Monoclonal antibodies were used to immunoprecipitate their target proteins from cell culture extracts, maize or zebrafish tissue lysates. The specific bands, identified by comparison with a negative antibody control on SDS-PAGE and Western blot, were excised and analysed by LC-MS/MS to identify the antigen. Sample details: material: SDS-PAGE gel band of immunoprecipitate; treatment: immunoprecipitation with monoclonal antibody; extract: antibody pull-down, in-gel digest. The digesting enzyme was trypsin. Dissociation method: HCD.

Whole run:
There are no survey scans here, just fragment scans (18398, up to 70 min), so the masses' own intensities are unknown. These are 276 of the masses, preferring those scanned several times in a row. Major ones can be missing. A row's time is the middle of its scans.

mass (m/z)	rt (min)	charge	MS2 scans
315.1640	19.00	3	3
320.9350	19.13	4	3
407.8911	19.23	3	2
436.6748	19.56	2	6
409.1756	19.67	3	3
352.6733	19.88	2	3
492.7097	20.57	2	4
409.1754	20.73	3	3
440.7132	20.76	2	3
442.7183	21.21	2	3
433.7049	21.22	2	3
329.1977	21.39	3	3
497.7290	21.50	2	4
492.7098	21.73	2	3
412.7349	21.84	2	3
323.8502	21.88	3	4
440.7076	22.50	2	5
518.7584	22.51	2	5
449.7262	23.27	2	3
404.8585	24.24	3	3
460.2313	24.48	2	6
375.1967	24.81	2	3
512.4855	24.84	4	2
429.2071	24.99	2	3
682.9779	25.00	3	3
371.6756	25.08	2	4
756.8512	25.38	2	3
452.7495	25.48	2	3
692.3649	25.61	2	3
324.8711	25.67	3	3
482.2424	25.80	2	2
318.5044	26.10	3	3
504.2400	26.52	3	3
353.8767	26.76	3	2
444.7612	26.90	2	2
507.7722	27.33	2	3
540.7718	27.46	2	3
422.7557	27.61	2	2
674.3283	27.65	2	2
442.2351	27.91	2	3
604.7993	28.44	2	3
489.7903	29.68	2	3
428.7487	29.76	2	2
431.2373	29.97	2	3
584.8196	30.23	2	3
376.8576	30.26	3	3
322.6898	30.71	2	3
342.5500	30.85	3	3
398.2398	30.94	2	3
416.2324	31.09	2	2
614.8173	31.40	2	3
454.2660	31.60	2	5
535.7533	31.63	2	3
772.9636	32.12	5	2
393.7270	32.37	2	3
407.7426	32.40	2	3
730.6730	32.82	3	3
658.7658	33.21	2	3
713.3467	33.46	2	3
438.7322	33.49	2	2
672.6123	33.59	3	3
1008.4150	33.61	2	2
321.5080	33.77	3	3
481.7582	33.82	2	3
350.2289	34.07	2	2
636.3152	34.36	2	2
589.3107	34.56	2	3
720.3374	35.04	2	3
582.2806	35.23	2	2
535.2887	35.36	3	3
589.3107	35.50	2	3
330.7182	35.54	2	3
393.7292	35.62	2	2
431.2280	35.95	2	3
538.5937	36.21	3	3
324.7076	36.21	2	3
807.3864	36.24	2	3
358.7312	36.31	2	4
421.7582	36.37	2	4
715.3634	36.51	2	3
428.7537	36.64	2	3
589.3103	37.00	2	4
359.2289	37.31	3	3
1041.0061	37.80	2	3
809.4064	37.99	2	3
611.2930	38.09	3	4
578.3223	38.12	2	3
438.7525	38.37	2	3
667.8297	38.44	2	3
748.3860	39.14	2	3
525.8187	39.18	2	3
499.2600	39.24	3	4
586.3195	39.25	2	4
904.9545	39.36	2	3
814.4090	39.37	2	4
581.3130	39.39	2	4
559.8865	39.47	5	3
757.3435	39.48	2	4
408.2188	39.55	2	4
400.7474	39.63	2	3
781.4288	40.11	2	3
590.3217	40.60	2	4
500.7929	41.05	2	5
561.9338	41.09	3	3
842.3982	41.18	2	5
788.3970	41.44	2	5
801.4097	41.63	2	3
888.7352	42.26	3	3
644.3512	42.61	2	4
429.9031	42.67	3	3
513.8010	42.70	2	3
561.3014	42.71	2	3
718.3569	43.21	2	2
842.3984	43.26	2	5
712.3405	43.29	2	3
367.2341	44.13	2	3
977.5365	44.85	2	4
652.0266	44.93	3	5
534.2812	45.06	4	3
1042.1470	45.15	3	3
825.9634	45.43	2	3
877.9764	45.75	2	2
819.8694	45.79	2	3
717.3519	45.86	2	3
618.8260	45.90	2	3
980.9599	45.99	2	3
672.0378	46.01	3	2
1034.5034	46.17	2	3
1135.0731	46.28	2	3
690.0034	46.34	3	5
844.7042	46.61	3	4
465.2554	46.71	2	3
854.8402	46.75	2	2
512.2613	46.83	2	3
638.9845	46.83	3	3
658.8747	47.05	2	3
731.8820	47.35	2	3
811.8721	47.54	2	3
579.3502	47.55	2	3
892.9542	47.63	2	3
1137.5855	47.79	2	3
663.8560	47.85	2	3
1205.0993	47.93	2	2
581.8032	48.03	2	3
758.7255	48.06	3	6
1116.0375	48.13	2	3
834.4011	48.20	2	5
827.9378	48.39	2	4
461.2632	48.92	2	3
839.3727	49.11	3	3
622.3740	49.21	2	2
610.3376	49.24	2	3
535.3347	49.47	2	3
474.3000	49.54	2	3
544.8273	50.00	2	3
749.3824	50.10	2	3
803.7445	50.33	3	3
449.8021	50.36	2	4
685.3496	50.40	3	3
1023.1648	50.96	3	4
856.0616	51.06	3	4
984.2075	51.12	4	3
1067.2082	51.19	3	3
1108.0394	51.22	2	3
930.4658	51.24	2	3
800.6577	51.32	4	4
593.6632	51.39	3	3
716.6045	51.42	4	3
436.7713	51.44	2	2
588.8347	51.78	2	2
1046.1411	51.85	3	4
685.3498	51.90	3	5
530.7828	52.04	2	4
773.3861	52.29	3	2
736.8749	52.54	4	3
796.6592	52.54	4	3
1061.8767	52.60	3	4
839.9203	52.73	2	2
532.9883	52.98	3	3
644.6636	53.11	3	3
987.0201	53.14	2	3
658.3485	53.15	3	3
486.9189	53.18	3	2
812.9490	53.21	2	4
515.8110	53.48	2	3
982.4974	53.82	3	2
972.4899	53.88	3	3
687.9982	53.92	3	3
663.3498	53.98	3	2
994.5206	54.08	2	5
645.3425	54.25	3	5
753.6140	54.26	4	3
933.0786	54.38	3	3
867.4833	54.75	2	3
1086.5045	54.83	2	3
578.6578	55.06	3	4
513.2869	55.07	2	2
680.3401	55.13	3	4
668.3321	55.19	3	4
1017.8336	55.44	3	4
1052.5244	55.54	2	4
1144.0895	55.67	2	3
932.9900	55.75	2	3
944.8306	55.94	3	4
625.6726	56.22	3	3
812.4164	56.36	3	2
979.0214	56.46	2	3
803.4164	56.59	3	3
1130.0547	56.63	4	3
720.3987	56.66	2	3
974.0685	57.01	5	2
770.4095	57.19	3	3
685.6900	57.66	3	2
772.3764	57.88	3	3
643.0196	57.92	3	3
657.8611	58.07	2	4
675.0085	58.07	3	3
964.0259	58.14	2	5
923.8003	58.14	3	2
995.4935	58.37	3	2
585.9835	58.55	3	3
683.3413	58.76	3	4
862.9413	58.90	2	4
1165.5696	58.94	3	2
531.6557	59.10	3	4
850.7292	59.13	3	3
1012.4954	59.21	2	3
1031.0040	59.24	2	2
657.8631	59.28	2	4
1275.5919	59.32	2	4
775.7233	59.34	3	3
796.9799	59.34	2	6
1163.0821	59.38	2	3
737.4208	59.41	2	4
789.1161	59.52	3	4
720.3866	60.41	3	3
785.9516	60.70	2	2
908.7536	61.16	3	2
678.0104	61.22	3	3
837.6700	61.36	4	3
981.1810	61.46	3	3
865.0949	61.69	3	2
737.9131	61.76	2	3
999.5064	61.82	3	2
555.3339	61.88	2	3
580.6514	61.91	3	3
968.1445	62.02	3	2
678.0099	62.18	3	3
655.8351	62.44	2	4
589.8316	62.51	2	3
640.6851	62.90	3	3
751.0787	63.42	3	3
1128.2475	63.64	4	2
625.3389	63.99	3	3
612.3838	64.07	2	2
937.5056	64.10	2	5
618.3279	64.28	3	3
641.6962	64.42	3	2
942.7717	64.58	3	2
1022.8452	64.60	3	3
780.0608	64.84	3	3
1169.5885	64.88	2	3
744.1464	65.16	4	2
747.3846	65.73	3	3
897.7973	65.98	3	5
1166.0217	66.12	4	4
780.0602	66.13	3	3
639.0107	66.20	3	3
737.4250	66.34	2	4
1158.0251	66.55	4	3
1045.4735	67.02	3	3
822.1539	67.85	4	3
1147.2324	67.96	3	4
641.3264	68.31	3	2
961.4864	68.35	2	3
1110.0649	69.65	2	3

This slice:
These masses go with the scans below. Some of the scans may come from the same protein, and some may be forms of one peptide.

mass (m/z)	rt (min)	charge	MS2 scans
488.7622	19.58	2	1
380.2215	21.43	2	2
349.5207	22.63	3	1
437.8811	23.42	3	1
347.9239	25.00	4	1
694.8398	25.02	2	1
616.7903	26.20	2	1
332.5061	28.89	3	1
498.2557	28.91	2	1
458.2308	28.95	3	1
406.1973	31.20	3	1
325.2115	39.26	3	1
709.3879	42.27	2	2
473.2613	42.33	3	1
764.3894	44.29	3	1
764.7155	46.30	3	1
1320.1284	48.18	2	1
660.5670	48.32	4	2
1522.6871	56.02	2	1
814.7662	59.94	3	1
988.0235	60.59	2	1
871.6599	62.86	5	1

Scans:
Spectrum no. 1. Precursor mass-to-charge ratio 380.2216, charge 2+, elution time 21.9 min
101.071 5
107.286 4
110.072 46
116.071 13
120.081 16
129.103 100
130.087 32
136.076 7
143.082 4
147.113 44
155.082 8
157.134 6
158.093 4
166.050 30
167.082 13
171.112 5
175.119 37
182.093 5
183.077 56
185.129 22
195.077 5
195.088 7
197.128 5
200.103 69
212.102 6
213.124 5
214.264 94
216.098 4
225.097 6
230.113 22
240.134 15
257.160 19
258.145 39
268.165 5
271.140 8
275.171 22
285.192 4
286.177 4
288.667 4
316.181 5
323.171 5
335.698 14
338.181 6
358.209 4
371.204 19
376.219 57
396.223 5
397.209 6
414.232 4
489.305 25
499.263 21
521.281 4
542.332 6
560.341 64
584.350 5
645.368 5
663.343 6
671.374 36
Peak labels: 101.071: imm. Q; 129.103: y1-H2O; 130.087: y1-NH3; 147.113: y1; 157.134: internal-AL-CO; 182.093: b2-H2O; 183.077: b2-NH3; 185.129: internal-AL; 200.103: b2; 212.102: internal-TQ-H2O; 230.113: internal-TQ; 257.160: y2-H2O; 258.145: y2-NH3; 268.165: internal-ALT-H2O; 271.140: b3; 275.171: y2; 286.177: internal-ALT; 335.698: y6-H2O 2+; 358.209: y3-H2O; 376.219: y3; 414.232: internal-QALT; 489.305: y4; 542.332: y5-H2O; 560.341: y5; 671.374: y6-NH3
Interpretation: AQALTQK
Estimated probability: 0.99
Not ruled out: none in contention

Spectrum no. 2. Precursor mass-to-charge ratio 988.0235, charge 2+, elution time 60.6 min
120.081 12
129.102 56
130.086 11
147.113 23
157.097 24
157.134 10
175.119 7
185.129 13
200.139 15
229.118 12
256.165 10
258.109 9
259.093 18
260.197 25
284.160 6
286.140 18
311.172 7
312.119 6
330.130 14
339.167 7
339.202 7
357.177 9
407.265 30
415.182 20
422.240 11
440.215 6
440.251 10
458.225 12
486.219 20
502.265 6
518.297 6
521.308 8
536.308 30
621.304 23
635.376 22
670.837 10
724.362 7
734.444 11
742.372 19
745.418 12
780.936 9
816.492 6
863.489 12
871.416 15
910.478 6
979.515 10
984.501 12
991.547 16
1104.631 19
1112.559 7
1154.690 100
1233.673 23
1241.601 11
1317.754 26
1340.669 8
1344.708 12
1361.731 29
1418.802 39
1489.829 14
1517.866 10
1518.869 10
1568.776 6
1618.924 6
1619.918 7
Peak labels: 120.081: imm. F; 129.102: a2; 130.086: y1-NH3; 147.113: y1; 157.097: b2; 200.139: internal-AK; 229.118: internal-VE; 258.109: internal-QE; 259.093: internal-EE; 260.197: y2; 286.140: b3; 312.119: internal-EEA-H2O; 330.130: internal-EEA; 339.167: internal-QEV-H2O; 357.177: internal-QEV; 407.265: y3; 415.182: b4; 458.225: a5; 486.219: b5; 518.297: y4-H2O; 536.308: y4; 621.304: b11 2+; 635.376: y5; 670.837: b12 2+; 724.362: b7-H2O; 734.444: y6; 742.372: b7; 745.418: y12 2+; 780.936: y13 2+; 863.489: y7; 871.416: b8; 979.515: parent-NH3 2+; 984.501: b9; 991.547: y8; 1104.631: y9; 1112.559: b10; 1233.673: y10; 1241.601: b11; 1340.669: b12; 1344.708: y11-NH3; 1361.731: y11; 1489.829: y12; 1568.776: b14
Interpretation: GVEEAKQELQEVVEFLK
Estimated probability: 0.99
Not ruled out: none in contention
Apparently also in the isolation window: AIATTVTYPLQTVQSILR (2+, m/z 988.06): 175.119: y1; 185.129: b2; 256.165: b3; 816.492: y7; 1154.690: y10; 1317.754: y11; 1418.802: y12; 1517.866: y13; 1618.924: y14

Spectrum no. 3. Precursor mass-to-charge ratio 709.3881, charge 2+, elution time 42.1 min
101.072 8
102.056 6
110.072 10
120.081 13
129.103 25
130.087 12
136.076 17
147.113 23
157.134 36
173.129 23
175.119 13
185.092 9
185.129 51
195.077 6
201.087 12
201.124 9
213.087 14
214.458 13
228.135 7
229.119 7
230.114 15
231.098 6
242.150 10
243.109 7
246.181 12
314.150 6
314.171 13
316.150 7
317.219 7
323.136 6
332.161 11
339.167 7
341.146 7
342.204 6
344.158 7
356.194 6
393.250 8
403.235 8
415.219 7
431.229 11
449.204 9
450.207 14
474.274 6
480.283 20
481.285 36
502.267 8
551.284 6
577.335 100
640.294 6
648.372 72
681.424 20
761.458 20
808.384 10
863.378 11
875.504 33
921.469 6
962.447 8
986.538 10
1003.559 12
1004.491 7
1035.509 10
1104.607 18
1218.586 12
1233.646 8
Peak labels: 101.072: imm. Q; 102.056: imm. E; 120.081: imm. F; 129.103: y1-H2O; 130.087: y1-NH3; 147.113: y1; 157.134: a2; 185.092: internal-PS; 185.129: b2; 201.087: internal-AE; 213.087: internal-ET-H2O; 228.135: internal-NI; 230.114: internal-TQ; 231.098: internal-ET; 243.109: internal-QN; 246.181: y2; 314.150: internal-PSF-H2O; 314.171: b3; 332.161: internal-PSF; 344.158: internal-TQN; 356.194: internal-QNI; 393.250: y3; 415.219: b4; 431.229: internal-PSFV; 480.283: y4; 577.335: y5; 640.294: b6-NH3; 648.372: y6; 761.458: y7; 875.504: y8; 921.469: b9-NH3; 986.538: y9-NH3; 1003.559: y9; 1104.607: y10; 1233.646: y11
Interpretation: LAETQNIAPSFVK
Estimated probability: 0.99
Not ruled out: none in contention

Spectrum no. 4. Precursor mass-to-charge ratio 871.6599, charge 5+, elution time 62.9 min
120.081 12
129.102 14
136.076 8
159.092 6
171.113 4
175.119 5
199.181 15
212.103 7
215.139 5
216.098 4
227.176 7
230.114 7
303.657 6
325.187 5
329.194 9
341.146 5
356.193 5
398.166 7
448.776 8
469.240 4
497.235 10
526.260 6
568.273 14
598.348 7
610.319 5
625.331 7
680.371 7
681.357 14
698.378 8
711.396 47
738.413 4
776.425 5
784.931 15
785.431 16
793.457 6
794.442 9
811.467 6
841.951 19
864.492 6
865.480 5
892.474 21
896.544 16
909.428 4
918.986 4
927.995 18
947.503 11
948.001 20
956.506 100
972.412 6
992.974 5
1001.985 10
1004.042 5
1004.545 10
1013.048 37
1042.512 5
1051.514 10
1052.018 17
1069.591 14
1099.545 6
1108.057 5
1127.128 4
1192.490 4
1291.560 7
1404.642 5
Peak labels: 120.081: imm. F; 171.113: internal-IG; 175.119: y1; 199.181: internal-LL-CO; 212.103: b2-H2O; 215.139: internal-TI; 216.098: internal-TN; 227.176: internal-LL; 230.114: b2; 325.187: b3-H2O; 329.194: y3; 341.146: internal-PNE; 356.193: internal-INQ; 398.166: internal-PNEG; 448.776: y8 2+; 469.240: internal-KPNE; 497.235: internal-PNEGV; 568.273: b5-NH3; 598.348: y11 2+; 610.319: internal-PNEGVI; 680.371: b6-H2O; 681.357: b6-NH3; 698.378: b6; 711.396: y13 2+; 776.425: y14-NH3 2+; 784.931: y14 2+; 785.431: y14 2+ iso1; 793.457: b7-H2O; 794.442: b7-NH3; 811.467: b7; 841.951: y15 2+; 864.492: b8-H2O; 865.480: b8-NH3; 892.474: y16 2+; 896.544: y8; 918.986: y17-H2O 2+; 927.995: y17 2+; 947.503: y18-H2O 2+; 948.001: y18-NH3 2+; 956.506: y18 2+; 992.974: b18-H2O 2+; 1001.985: b18 2+; 1004.042: y19-H2O 2+; 1004.545: y19-H2O 2+ iso1; 1013.048: y19 2+; 1042.512: b19-H2O 2+; 1051.514: b19 2+; 1052.018: b19 2+ iso1; 1069.591: y20 2+; 1099.545: b20-NH3 2+; 1108.057: b20 2+
Interpretation: QTINQLLAEM[Oxidation]DGFKPNEGVIIIGATNFPEALDNALIRPGR isolated at M+2
Estimated probability: 0.85
Not ruled out: none of these 0.15

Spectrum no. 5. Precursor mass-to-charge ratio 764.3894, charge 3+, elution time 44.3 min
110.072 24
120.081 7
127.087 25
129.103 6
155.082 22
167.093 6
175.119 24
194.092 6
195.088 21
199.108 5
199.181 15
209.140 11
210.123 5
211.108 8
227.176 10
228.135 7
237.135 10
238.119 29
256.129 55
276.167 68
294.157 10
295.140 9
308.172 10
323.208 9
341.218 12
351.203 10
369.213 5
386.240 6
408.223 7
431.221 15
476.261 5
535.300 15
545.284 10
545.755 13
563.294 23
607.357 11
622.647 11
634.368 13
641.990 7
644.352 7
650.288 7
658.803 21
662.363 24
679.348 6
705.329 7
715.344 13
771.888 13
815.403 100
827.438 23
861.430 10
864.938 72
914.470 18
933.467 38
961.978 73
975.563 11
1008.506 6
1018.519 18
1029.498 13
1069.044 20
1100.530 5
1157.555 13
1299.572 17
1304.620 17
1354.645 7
Peak labels: 110.072: imm. H; 127.087: a2; 155.082: b2; 167.093: internal-GH-CO; 175.119: y1; 195.088: internal-GH; 199.108: internal-PT; 199.181: internal-LL-CO; 209.140: internal-HV-CO; 227.176: internal-LL; 228.135: a3; 237.135: internal-HV; 238.119: b3-H2O; 256.129: b3; 276.167: y2; 294.157: internal-GHV; 308.172: internal-LGH; 341.218: a4; 351.203: b4-H2O; 369.213: b4; 408.223: b5-H2O; 431.221: y6 2+; 535.300: a6; 545.284: b6-H2O; 545.755: y8 2+; 563.294: b6; 634.368: a7; 644.352: b7-H2O; 650.288: y10-NH3 2+; 658.803: y10 2+; 662.363: b7; 679.348: y17 3+; 705.329: y5; 715.344: y11 2+; 771.888: y12 2+; 815.403: y13 2+; 861.430: y6; 864.938: y14 2+; 933.467: y15 2+; 961.978: y16 2+; 975.563: b10; 1008.506: b18 2+; 1018.519: y17 2+; 1069.044: y18 2+; 1299.572: y10-NH3
Interpretation: GPTLGHVSLLPENDRWNETR
Estimated probability: 0.99
Not ruled out: none in contention

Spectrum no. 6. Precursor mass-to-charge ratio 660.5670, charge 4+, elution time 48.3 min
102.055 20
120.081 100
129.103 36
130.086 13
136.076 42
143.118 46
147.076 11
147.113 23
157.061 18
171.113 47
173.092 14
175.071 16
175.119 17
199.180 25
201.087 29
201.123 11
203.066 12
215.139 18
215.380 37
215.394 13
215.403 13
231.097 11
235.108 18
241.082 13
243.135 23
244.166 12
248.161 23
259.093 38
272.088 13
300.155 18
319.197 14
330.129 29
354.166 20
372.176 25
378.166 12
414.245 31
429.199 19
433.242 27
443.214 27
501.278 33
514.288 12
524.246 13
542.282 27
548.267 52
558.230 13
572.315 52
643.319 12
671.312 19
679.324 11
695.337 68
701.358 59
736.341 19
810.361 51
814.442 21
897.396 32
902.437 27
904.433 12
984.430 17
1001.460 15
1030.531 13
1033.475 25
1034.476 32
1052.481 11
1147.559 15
Peak labels: 102.055: imm. E; 120.081: imm. F; 129.103: y1-H2O; 130.086: y1-NH3; 143.118: a2; 147.113: y1; 171.113: b2; 248.161: y2; 300.155: b3; 319.197: y3; 330.129: internal-AEE; 354.166: internal-EEL-H2O; 372.176: internal-EEL; 429.199: b4; 433.242: y4; 443.214: internal-AEEL; 514.288: a5; 542.282: b5; 548.267: y5; 695.337: y6; 810.361: y7; 897.396: y8; 984.430: y9
Interpretation: VAEELIFGTDHITTGASSDFDNATK
Estimated probability: 0.99
Not ruled out: none in contention
Apparently also in the isolation window: EPYGHLGPAELLEASPAAR (3+, m/z 660.01): 175.119: y1; 414.245: y4; 501.278: y5; 572.315: y6; 701.358: y7; 814.442: y8

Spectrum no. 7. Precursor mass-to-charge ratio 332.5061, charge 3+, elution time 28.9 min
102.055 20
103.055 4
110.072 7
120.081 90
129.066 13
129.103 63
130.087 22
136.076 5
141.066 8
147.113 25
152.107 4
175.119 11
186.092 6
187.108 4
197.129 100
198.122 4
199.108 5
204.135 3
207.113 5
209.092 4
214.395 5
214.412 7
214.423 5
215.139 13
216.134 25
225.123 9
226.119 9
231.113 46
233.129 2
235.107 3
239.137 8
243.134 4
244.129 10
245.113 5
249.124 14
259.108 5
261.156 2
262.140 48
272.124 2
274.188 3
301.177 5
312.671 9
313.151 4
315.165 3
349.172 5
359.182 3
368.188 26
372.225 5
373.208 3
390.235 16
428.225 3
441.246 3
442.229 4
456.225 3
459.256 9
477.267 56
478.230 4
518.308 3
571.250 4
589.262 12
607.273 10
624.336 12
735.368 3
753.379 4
Peak labels: 102.055: a1; 120.081: imm. F; 129.103: y1-H2O; 130.087: y1-NH3; 147.113: y1; 187.108: y3-NH3 2+; 198.122: internal-SK-H2O; 207.113: internal-FS-CO; 215.139: a2; 216.134: internal-SK; 225.123: b2-H2O; 235.107: internal-FS; 239.137: y4 2+; 243.134: b2; 244.129: y2-H2O; 245.113: y2-NH3; 262.140: y2; 312.671: y5 2+; 368.188: y6-H2O 2+; 372.225: y3-H2O; 373.208: y3-NH3; 390.235: y3; 459.256: y4-H2O; 477.267: y4; 478.230: internal-FSKD; 624.336: y5; 735.368: y6-H2O; 753.379: y6
Interpretation: ELEFSKDK
Estimated probability: 0.99
Not ruled out: none in contention

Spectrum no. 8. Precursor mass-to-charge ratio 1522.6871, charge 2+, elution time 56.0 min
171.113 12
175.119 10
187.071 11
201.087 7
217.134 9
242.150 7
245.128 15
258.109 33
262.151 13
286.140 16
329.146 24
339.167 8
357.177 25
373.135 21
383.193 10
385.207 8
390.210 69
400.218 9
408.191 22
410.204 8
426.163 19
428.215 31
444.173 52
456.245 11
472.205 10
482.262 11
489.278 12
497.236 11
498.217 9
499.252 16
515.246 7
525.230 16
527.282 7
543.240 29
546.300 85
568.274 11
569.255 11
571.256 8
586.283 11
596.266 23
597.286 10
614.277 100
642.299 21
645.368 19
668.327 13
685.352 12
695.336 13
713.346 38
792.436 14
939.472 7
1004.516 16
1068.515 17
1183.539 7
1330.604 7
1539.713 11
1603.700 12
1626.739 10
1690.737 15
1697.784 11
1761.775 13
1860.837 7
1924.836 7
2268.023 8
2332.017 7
Peak labels: 171.113: b2; 175.119: y1; 187.071: internal-GE; 201.087: internal-EA; 217.134: internal-PF-CO; 242.150: b3; 245.128: internal-PF; 258.109: internal-AGE; 262.151: y2; 286.140: internal-ADV; 329.146: internal-AGEA; 357.177: internal-VAGE; 373.135: internal-GEAD; 383.193: internal-ADVP; 390.210: y4; 400.218: a5; 408.191: internal-PFY; 410.204: b5-H2O; 428.215: b5; 489.278: y5; 499.252: b6; 546.300: y6; 571.256: internal-PFYY; 586.283: a7; 596.266: b7-H2O; 614.277: b7; 645.368: y7; 685.352: a8; 695.336: b8-H2O; 713.346: b8; 792.436: y8; 939.472: y9; 1004.516: y10-CH4SO; 1068.515: y10; 1183.539: y11; 1330.604: y12; 1539.713: y15-CH4SO; 1603.700: y15; 1626.739: y16-CH4SO; 1690.737: y16; 1697.784: y17-CH4SO; 1761.775: y17; 1860.837: y18-CH4SO; 1924.836: y18; 2268.023: y21-CH4SO; 2332.017: y21
Interpretation: AVAGEADVPFYYASGSEFDEM[Oxidation]FVGVGASR
Estimated probability: 0.99
Not ruled out: none in contention

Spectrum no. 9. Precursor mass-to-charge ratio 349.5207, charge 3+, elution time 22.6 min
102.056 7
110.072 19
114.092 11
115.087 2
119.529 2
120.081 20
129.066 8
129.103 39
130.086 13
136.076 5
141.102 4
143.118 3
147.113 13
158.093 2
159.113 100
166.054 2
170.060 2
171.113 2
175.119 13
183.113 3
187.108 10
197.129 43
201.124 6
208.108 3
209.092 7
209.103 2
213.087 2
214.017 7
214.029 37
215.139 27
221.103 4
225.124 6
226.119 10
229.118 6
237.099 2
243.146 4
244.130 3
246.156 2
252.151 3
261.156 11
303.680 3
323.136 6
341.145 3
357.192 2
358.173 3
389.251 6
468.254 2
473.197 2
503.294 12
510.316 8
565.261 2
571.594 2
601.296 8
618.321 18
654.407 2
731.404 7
Peak labels: 102.056: imm. E; 129.103: y1-H2O; 130.086: y1-NH3; 147.113: y1; 159.113: a2; 187.108: b2; 243.146: y2-H2O; 244.130: y2-NH3; 252.151: y4 2+; 261.156: y2; 358.173: internal-DNK; 389.251: y3; 503.294: y4; 601.296: y5-NH3; 618.321: y5; 731.404: y6
Interpretation: SVEIDNKNK
Estimated probability: 0.99
Not ruled out: none in contention

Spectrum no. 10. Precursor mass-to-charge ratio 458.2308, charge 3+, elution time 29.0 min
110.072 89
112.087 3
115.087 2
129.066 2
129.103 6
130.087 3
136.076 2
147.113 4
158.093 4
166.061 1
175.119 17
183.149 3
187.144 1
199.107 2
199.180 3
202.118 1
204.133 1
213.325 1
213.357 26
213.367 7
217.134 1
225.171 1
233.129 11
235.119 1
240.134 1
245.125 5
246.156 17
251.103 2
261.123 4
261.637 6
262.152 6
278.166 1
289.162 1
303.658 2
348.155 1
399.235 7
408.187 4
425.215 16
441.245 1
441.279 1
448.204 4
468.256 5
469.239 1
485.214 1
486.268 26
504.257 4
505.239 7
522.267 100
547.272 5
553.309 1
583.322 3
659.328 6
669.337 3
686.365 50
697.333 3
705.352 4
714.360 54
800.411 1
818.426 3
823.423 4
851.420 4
Peak labels: 110.072: imm. H; 112.087: imm. R-NH3; 136.076: imm. Y; 158.093: y1-NH3; 175.119: y1; 233.129: internal-PY-CO; 235.119: internal-HP; 245.125: y2-NH3; 251.103: internal-YS; 261.123: internal-PY; 261.637: y4 2+; 262.152: y2; 348.155: internal-PYS; 399.235: b3; 408.187: y3-NH3; 425.215: y3; 468.256: b4-H2O; 469.239: b4-NH3; 485.214: internal-HPYS; 486.268: b4; 504.257: y4-H2O; 505.239: y4-NH3; 522.267: y4; 547.272: b9-H2O 2+; 583.322: b5; 659.328: y5; 686.365: a6; 697.333: b6-NH3; 714.360: b6; 823.423: a7; 851.420: b7
Interpretation: RIESPMHPYSR
Estimated probability: 0.99
Not ruled out: none in contention

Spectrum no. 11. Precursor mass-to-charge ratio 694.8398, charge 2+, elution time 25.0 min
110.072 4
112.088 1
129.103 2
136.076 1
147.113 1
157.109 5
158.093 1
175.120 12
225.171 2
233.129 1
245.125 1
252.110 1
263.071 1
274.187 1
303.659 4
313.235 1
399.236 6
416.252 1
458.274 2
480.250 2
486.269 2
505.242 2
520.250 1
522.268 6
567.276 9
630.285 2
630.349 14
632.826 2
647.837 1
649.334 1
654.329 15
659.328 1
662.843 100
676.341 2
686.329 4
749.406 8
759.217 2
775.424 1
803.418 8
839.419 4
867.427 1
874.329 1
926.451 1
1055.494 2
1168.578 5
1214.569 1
Relative to scan 10, this peptide measures about 15.99 Da heavier. Shared peaks include that scan's b3, b4, y1, y4 and y5.
Peak labels: 110.072: imm. H; 112.088: imm. R-NH3; 136.076: imm. Y; 157.109: y1-H2O; 158.093: y1-NH3; 175.120: y1; 245.125: y2-NH3; 399.236: b3; 458.274: a4; 486.269: b4; 505.242: y4-NH3; 522.268: y4; 659.328: y5; 662.843: parent-CH4SO 2+; 686.329: parent-NH3 2+; 803.418: b7-CH4SO; 839.419: y7-CH4SO; 926.451: y8-CH4SO; 1055.494: y9-CH4SO; 1168.578: y10-CH4SO; 1214.569: b10
Interpretation: RIESPM[Oxidation]HPYSR
Estimated probability: 0.99
Not ruled out: none in contention

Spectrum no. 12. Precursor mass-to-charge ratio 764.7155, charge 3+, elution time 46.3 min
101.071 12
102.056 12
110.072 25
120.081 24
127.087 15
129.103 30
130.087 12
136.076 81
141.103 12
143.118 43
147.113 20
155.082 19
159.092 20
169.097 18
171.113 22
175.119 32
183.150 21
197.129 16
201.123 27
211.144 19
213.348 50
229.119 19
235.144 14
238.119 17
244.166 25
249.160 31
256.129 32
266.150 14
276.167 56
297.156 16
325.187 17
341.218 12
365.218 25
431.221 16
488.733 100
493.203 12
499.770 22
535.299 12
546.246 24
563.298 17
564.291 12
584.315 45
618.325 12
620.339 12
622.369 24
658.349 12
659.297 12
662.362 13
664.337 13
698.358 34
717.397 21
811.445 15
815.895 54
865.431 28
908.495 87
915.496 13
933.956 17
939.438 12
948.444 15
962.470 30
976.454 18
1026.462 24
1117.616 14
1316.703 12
Against scan 5, this peptide measures about 0.98 Da heavier. Recurring here: that scan's b2, b3, b6, b7, y1, y2 and y6 2+. Shifted by that mass, divided by the ion's charge: that scan's y8 2+ to 546.246, y10 2+ to 659.297, y13 2+ to 815.895, y14 2+ to 865.431, y15 2+ to 933.956.
Peak labels: 102.056: imm. E; 110.072: imm. H; 127.087: a2; 155.082: b2; 159.092: imm. W; 175.119: y1; 238.119: b3-H2O; 256.129: b3; 276.167: y2; 431.221: y6 2+; 488.733: y7 2+; 535.299: a6; 546.246: y8 2+; 563.298: b6; 659.297: y10 2+; 662.362: b7; 815.895: y13 2+; 865.431: y14 2+; 933.956: y15 2+; 962.470: y16 2+; 976.454: y7
Interpretation: GPTLGHVSLLPEN[Deamidated]DRWNETR
Estimated probability: 0.99
Not ruled out: none in contention

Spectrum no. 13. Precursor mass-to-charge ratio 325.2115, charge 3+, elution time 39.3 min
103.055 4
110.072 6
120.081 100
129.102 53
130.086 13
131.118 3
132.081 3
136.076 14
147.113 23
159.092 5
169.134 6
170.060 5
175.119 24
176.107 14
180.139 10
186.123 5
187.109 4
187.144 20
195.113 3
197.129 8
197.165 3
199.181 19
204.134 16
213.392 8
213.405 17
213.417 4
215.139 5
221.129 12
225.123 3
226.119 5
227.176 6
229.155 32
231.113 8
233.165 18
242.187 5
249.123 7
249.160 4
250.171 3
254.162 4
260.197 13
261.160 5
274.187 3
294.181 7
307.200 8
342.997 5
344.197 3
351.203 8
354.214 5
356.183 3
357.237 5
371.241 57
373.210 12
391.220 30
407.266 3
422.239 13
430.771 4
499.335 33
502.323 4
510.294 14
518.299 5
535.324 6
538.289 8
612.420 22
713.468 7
Peak labels: 120.081: imm. F; 175.119: y1; 186.123: y3 2+; 233.165: a2; 250.171: y4 2+; 261.160: b2; 274.187: y2; 344.197: b3-H2O; 354.214: y3-NH3; 357.237: y6 2+; 371.241: y3; 430.771: y7 2+; 499.335: y4; 612.420: y5; 713.468: y6
Interpretation: IFTLKPVR
Estimated probability: 0.99
Not ruled out: none in contention

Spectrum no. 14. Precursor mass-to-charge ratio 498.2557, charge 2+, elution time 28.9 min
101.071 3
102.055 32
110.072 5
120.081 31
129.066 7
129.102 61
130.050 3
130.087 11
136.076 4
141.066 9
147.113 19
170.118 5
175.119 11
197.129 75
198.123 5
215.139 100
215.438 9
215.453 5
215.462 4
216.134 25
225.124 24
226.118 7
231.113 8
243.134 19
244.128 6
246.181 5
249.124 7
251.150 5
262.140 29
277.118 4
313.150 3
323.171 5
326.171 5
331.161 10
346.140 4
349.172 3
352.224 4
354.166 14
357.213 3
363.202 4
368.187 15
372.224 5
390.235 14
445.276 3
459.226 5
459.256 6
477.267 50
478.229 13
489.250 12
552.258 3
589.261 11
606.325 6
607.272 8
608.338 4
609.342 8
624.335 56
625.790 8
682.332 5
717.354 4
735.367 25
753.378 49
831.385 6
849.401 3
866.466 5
Same neutral mass as scan 7, in a different charge state and at about the same time. Recurring here: scan 7's b2, y1, y2, y3, y4, y5 and y6.
Peak labels: 102.055: a1; 120.081: imm. F; 129.102: y1-H2O; 130.087: y1-NH3; 147.113: y1; 198.123: internal-SK-H2O; 215.139: a2; 216.134: internal-SK; 225.124: b2-H2O; 243.134: b2; 244.128: y2-H2O; 249.124: internal-EF-CO; 262.140: y2; 277.118: internal-EF; 313.150: internal-SKD-H2O; 331.161: internal-SKD; 354.166: b3-H2O; 363.202: internal-FSK; 368.187: y6-H2O 2+; 372.224: y3-H2O; 390.235: y3; 459.256: y4-H2O; 477.267: y4; 478.229: internal-FSKD; 489.250: parent-H2O 2+; 606.325: y5-H2O; 624.335: y5; 735.367: y6-H2O; 753.378: y6; 831.385: b7-H2O; 849.401: b7; 866.466: y7
Interpretation: ELEFSKDK
Estimated probability: 0.99
Not ruled out: none in contention

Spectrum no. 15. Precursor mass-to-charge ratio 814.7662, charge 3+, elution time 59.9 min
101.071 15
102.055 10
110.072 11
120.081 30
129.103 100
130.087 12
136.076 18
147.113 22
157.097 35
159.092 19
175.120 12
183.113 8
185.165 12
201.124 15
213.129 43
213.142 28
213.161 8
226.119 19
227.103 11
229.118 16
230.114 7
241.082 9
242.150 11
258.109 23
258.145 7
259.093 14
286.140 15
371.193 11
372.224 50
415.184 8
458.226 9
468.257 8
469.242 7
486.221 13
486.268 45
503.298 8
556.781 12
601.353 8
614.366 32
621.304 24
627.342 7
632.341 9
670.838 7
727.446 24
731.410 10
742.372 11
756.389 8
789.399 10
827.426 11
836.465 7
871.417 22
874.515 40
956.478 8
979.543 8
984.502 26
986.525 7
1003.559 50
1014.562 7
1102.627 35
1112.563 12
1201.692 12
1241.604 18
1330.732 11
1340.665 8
Compared with scan 2, this peptide measures about 467.24 Da heavier. The peaks in common include that scan's b8, b9, b10, b11, b11 2+, b12, b12 2+ and y1. Moved by the same mass: scan 2's y2 to 727.446 (y6 here), y3 to 874.515 (y7 here), y4 to 1003.559 (y8 here), y5 to 1102.627 (y9 here), y6 to 1201.692 (y10 here).
Peak labels: 101.071: imm. Q; 102.055: imm. E; 120.081: imm. F; 129.103: a2; 130.087: y1-NH3; 147.113: y1; 157.097: b2; 201.124: internal-VE-CO; 226.119: internal-PQ; 229.118: internal-VE; 230.114: internal-QE-CO; 241.082: internal-EE-H2O; 242.150: internal-LQ; 258.109: internal-QE; 258.145: a3; 259.093: internal-EE; 286.140: b3; 371.193: internal-QEL; 372.224: y3; 415.184: b4; 458.226: a5; 468.257: y4-H2O; 469.242: y4-NH3; 486.221: b5; 486.268: y4; 503.298: internal-FLKN; 556.781: b10 2+; 601.353: y10 2+; 614.366: y5; 621.304: b11 2+; 670.838: b12 2+; 727.446: y6; 742.372: b7; 871.417: b8; 874.515: y7; 984.502: b9; 986.525: y8-NH3; 1003.559: y8; 1014.562: y17 2+; 1102.627: y9; 1112.563: b10; 1201.692: y10; 1241.604: b11; 1330.732: y11; 1340.665: b12
Interpretation: GVEEAKQELQEVVEFLKNPQK
Estimated probability: 0.99
Not ruled out: none in contention

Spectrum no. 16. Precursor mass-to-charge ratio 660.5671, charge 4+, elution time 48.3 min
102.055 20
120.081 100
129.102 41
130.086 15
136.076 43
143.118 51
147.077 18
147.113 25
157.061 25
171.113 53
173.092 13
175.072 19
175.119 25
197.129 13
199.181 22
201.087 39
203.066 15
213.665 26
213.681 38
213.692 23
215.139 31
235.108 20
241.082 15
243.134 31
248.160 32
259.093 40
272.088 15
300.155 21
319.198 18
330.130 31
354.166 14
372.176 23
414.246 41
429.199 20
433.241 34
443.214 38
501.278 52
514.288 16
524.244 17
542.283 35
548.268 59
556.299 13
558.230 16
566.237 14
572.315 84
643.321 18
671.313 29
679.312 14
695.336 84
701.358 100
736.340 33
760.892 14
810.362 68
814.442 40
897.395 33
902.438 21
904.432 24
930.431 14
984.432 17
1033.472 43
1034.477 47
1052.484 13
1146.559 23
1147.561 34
The same precursor as scan 6 and at about the same time. Recurring here: scan 6's y2, y3, y4, y5, y6, y7, y8 and y9.
Peak labels: 102.055: imm. E; 120.081: imm. F; 129.102: y1-H2O; 130.086: y1-NH3; 143.118: a2; 147.113: y1; 171.113: b2; 248.160: y2; 300.155: b3; 319.198: y3; 330.130: internal-AEE; 354.166: internal-EEL-H2O; 372.176: internal-EEL; 429.199: b4; 433.241: y4; 443.214: internal-AEEL; 514.288: a5; 542.283: b5; 548.268: y5; 695.336: y6; 810.362: y7; 897.395: y8; 984.432: y9
Interpretation: VAEELIFGTDHITTGASSDFDNATK
Estimated probability: 0.99
Not ruled out: none in contention
Apparently also in the isolation window: EPYGHLGPAELLEASPAAR (3+, m/z 660.01): 175.119: y1; 414.246: y4; 501.278: y5; 572.315: y6; 701.358: y7; 814.442: y8

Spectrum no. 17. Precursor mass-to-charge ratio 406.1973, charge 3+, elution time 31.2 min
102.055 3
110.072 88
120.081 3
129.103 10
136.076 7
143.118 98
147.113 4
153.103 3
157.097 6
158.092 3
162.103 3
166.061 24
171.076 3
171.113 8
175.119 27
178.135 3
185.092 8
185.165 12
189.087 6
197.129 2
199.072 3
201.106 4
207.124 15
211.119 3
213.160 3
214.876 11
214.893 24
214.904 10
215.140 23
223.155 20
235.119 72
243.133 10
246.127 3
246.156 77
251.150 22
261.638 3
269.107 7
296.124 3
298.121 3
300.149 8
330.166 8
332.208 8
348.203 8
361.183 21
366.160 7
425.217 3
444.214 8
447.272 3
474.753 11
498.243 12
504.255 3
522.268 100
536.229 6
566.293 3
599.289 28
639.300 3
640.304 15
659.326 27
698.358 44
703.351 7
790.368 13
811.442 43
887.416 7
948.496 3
Compared with scan 10, the neutral mass is about 156.10 Da lighter. The peaks in common include that scan's y1, y3, y4, y4 2+ and y5. Shifted by that mass: that scan's b3 to 243.133 (b2 here), b4 to 330.166 (b3 here).
Peak labels: 102.055: imm. E; 110.072: imm. H; 136.076: imm. Y; 158.092: y1-NH3; 175.119: y1; 215.140: a2; 243.133: b2; 261.638: y4 2+; 330.166: b3; 366.160: internal-PMH; 425.217: y3; 444.214: y7 2+; 504.255: y4-H2O; 522.268: y4; 659.326: y5; 790.368: y6; 887.416: y7
Interpretation: IESPMHPYSR
Estimated probability: 0.99
Not ruled out: none in contention

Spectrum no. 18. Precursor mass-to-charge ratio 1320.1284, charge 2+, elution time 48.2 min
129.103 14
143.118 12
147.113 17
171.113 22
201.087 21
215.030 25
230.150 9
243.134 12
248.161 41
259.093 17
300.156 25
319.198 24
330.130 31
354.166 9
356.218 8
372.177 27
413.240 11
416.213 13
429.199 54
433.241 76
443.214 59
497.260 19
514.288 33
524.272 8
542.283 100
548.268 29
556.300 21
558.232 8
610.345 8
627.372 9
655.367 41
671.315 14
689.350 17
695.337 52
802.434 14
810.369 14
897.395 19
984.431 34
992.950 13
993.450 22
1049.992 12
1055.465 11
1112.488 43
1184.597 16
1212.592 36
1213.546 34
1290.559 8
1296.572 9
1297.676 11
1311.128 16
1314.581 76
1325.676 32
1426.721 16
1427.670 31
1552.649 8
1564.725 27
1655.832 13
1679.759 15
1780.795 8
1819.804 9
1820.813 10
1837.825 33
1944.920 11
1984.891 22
The same neutral mass as scan 16, in a different charge state and at about the same time. Shared peaks include that scan's y2, y3, y4, y5, y6, y7, y8 and y9.
Peak labels: 129.103: y1-H2O; 143.118: a2; 147.113: y1; 171.113: b2; 201.087: internal-AE; 230.150: y2-H2O; 243.134: internal-EL; 248.161: y2; 259.093: internal-EE; 300.156: b3; 319.198: y3; 330.130: internal-AEE; 354.166: internal-EEL-H2O; 356.218: internal-ELI; 372.177: internal-EEL; 416.213: y4-NH3; 429.199: b4; 433.241: y4; 443.214: internal-AEEL; 514.288: a5; 524.272: b5-H2O; 542.283: b5; 548.268: y5; 627.372: a6; 655.367: b6; 695.337: y6; 802.434: b7; 810.369: y7; 897.395: y8; 984.431: y9; 992.950: y19 2+; 993.450: y19 2+ iso1; 1055.465: y10; 1112.488: y11; 1184.597: a11; 1212.592: b11; 1296.572: y13-H2O; 1297.676: a12; 1311.128: parent-H2O 2+; 1314.581: y13; 1325.676: b12; 1426.721: b13; 1427.670: y14; 1564.725: y15; 1655.832: b16; 1679.759: y16; 1780.795: y17; 1819.804: y18-H2O; 1820.813: y18-H2O iso1; 1837.825: y18; 1944.920: b19; 1984.891: y19
Interpretation: VAEELIFGTDHITTGASSDFDNATK
Estimated probability: 0.99
Not ruled out: none in contention

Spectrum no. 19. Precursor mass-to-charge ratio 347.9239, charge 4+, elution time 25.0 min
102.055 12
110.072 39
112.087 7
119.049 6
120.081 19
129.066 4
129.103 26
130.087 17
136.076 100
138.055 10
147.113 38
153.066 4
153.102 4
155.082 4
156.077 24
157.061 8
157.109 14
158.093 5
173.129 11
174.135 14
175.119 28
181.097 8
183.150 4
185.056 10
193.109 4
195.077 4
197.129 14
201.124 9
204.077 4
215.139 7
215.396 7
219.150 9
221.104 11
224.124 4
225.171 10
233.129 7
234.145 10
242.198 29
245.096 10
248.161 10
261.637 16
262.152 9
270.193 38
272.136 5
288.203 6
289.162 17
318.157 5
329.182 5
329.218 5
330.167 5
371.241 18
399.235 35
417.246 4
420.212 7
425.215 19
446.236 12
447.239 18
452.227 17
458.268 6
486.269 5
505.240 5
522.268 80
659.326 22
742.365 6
The same neutral mass as scan 11, in a different charge state and at about the same time. The peaks in common include that scan's b3, b4, y1, y4 and y5.
Peak labels: 102.055: imm. E; 110.072: imm. H; 112.087: imm. R-NH3; 136.076: imm. Y; 157.109: y1-H2O; 158.093: y1-NH3; 175.119: y1; 242.198: a2; 245.096: internal-PM[Oxidation]; 261.637: y4 2+; 262.152: y2; 270.193: b2; 330.167: y5 2+; 371.241: a3; 399.235: b3; 425.215: y3; 486.269: b4; 505.240: y4-NH3; 522.268: y4; 659.326: y5; 742.365: y6-CH4SO
Interpretation: RIESPM[Oxidation]HPYSR
Estimated probability: 0.99
Not ruled out: none in contention

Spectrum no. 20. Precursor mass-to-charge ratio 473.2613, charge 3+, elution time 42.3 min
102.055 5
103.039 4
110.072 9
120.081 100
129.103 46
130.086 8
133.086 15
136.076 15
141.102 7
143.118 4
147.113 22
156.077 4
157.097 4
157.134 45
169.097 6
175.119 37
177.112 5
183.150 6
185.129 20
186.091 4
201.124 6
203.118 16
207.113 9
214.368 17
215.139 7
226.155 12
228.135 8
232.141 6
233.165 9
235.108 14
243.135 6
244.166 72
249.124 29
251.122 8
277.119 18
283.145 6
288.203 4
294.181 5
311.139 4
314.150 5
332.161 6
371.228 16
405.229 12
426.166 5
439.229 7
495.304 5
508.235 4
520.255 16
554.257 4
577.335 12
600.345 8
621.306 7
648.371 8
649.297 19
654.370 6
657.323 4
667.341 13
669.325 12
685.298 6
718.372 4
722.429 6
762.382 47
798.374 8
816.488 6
The same neutral mass as scan 3, in a different charge state and at about the same time. The peaks in common include that scan's b2, y1, y5 and y6.
Peak labels: 102.055: imm. E; 120.081: imm. F; 129.103: y1-H2O; 130.086: y1-NH3; 147.113: y1; 157.134: a2; 185.129: b2; 314.150: internal-PSF-H2O; 332.161: internal-PSF; 577.335: y5; 648.371: y6; 657.323: b6
Interpretation: LAETQNIAPSFVK
Estimated probability: 0.90
Not ruled out: none in contention

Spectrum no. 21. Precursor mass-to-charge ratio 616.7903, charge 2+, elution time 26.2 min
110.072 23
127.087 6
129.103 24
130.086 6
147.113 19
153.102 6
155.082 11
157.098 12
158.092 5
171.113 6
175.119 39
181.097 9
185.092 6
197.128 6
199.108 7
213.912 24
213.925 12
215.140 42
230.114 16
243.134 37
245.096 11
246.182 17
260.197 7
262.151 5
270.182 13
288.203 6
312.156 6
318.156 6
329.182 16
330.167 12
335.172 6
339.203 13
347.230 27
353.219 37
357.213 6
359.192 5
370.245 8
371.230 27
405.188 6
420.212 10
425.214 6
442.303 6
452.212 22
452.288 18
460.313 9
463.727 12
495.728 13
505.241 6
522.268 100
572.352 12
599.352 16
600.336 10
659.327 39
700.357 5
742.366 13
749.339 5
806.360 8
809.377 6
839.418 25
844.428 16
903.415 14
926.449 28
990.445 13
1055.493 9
Against scan 17, this peptide measures about 16.00 Da heavier. Shared peaks include that scan's b2, b3, y1, y3, y4 and y5. Moved by the same mass, divided by the ion's charge: that scan's y6 to 806.360, y7 to 903.415, y7 2+ to 452.212.
Peak labels: 110.072: imm. H; 157.098: internal-SP-CO; 158.092: y1-NH3; 175.119: y1; 185.092: internal-SP; 215.140: a2; 243.134: b2; 245.096: internal-PM[Oxidation]; 262.151: y2; 312.156: b3-H2O; 330.167: b3; 420.212: y7-CH4SO 2+; 425.214: y3; 452.212: y7 2+; 463.727: y8-CH4SO 2+; 495.728: y8 2+; 505.241: y4-NH3; 522.268: y4; 659.327: y5; 742.366: y6-CH4SO; 806.360: y6; 839.418: y7-CH4SO; 903.415: y7; 926.449: y8-CH4SO; 990.445: y8; 1055.493: y9-CH4SO
Interpretation: IESPM[Oxidation]HPYSR
Estimated probability: 0.99
Not ruled out: none in contention

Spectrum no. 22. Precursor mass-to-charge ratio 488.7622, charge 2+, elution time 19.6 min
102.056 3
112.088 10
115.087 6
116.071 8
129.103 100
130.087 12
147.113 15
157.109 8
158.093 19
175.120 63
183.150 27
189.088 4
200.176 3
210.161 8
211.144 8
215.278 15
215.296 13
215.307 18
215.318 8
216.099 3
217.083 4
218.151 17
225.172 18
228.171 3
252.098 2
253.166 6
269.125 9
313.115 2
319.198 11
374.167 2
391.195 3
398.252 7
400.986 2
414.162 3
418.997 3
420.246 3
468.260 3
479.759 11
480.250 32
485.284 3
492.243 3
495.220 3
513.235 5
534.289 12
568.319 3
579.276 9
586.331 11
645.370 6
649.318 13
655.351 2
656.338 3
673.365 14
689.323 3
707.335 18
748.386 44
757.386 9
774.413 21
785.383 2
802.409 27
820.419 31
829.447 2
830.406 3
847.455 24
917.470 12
Peak labels: 102.056: imm. E; 112.088: imm. R-NH3; 157.109: y1-H2O; 158.093: y1-NH3; 175.120: y1; 253.166: b2-NH3; 374.167: y3-NH3; 391.195: y3; 398.252: b3; 468.260: b4-NH3; 479.759: parent-H2O 2+; 480.250: parent-NH3 2+; 485.284: b4; 492.243: y4; 568.319: b5-H2O; 579.276: y5; 586.331: b5; 645.370: a6; 655.351: b6-H2O; 656.338: b6-NH3; 673.365: b6; 689.323: y6-H2O; 707.335: y6; 774.413: a7; 785.383: b7-NH3; 802.409: b7; 820.419: y7
Interpretation: RLQSTSER
Estimated probability: 0.99
Not ruled out: none in contention
Apparently also in the isolation window: KVVDNTTAK (2+, m/z 488.28): 147.113: y1; 218.151: y2; 228.171: b2; 319.198: y3; 420.246: y4; 534.289: y5; 649.318: y6; 748.386: y7; 829.447: b8; 847.455: y8

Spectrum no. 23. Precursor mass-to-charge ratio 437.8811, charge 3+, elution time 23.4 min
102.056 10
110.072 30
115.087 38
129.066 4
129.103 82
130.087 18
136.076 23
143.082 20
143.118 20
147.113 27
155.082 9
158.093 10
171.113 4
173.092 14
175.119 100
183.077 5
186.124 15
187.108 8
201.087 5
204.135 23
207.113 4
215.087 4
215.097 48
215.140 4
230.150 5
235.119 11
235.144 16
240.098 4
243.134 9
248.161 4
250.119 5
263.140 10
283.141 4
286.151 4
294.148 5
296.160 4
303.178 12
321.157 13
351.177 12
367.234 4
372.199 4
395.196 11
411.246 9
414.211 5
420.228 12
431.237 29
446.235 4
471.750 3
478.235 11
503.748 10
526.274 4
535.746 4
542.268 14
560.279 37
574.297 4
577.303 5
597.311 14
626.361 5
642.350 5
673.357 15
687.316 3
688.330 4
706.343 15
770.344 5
Peak labels: 102.056: imm. E; 115.087: a2; 129.103: y1-H2O; 130.087: y1-NH3; 143.082: b2; 147.113: y1; 230.150: y2-CH4SO; 263.140: b6-NH3 2+; 294.148: y2; 321.157: y5 2+; 395.196: y3; 446.235: y8-CH4SO 2+; 478.235: y8 2+; 503.748: y9-CH4SO 2+; 535.746: y9 2+; 577.303: y5-CH4SO; 706.343: y6-CH4SO; 770.344: y6
Interpretation: AAVDGKEM[Oxidation]VTM[Oxidation]K
Estimated probability: 0.99
Not ruled out: none in contention

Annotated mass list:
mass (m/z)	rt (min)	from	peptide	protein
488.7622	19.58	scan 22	RLQSTSER	YME1L1
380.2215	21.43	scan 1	AQALTQK	YME1L1
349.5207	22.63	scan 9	SVEIDNKNK	YME1L1
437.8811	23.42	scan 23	AAVDGKEM[Oxidation]VTM[Oxidation]K	YME1L1
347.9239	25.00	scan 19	RIESPM[Oxidation]HPYSR	YME1L1
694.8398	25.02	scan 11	RIESPM[Oxidation]HPYSR	YME1L1
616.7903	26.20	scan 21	IESPM[Oxidation]HPYSR	YME1L1
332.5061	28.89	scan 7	ELEFSKDK	YME1L1
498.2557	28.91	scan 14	ELEFSKDK	YME1L1
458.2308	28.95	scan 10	RIESPMHPYSR	YME1L1
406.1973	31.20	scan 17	IESPMHPYSR	YME1L1
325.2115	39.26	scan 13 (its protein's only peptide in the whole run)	IFTLKPVR	SEH1L (rests on one peptide)
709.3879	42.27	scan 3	LAETQNIAPSFVK	YME1L1
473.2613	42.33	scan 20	LAETQNIAPSFVK	YME1L1
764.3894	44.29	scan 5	GPTLGHVSLLPENDRWNETR	YME1L1
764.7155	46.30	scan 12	GPTLGHVSLLPEN[Deamidated]DRWNETR	YME1L1
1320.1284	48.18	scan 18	VAEELIFGTDHITTGASSDFDNATK	YME1L1
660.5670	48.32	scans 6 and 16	VAEELIFGTDHITTGASSDFDNATK	YME1L1
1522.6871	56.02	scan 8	AVAGEADVPFYYASGSEFDEM[Oxidation]FVGVGASR	YME1L1
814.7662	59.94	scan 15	GVEEAKQELQEVVEFLKNPQK	YME1L1
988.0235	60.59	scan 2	GVEEAKQELQEVVEFLK	YME1L1
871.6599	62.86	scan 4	QTINQLLAEM[Oxidation]DGFKPNEGVIIIGATNFPEALDNALIRPGR isolated at M+2	YME1L1

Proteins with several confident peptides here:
- Scans 1, 2, 3, 4, 5, 6, 7, 8, 9, 10, 11, 12, 14, 15, 16, 17, 18, 19, 20, 21, 22 and 23: 14 peptides of ATP-dependent zinc metalloprotease YME1L1 (YME1L1, Q96TA2, Homo sapiens). These scans cover residues 217-237, 279-285, 343-363, 391-419, 447-497, 557-576, 585-593, 625-644 and 659-683 of its 773 residues.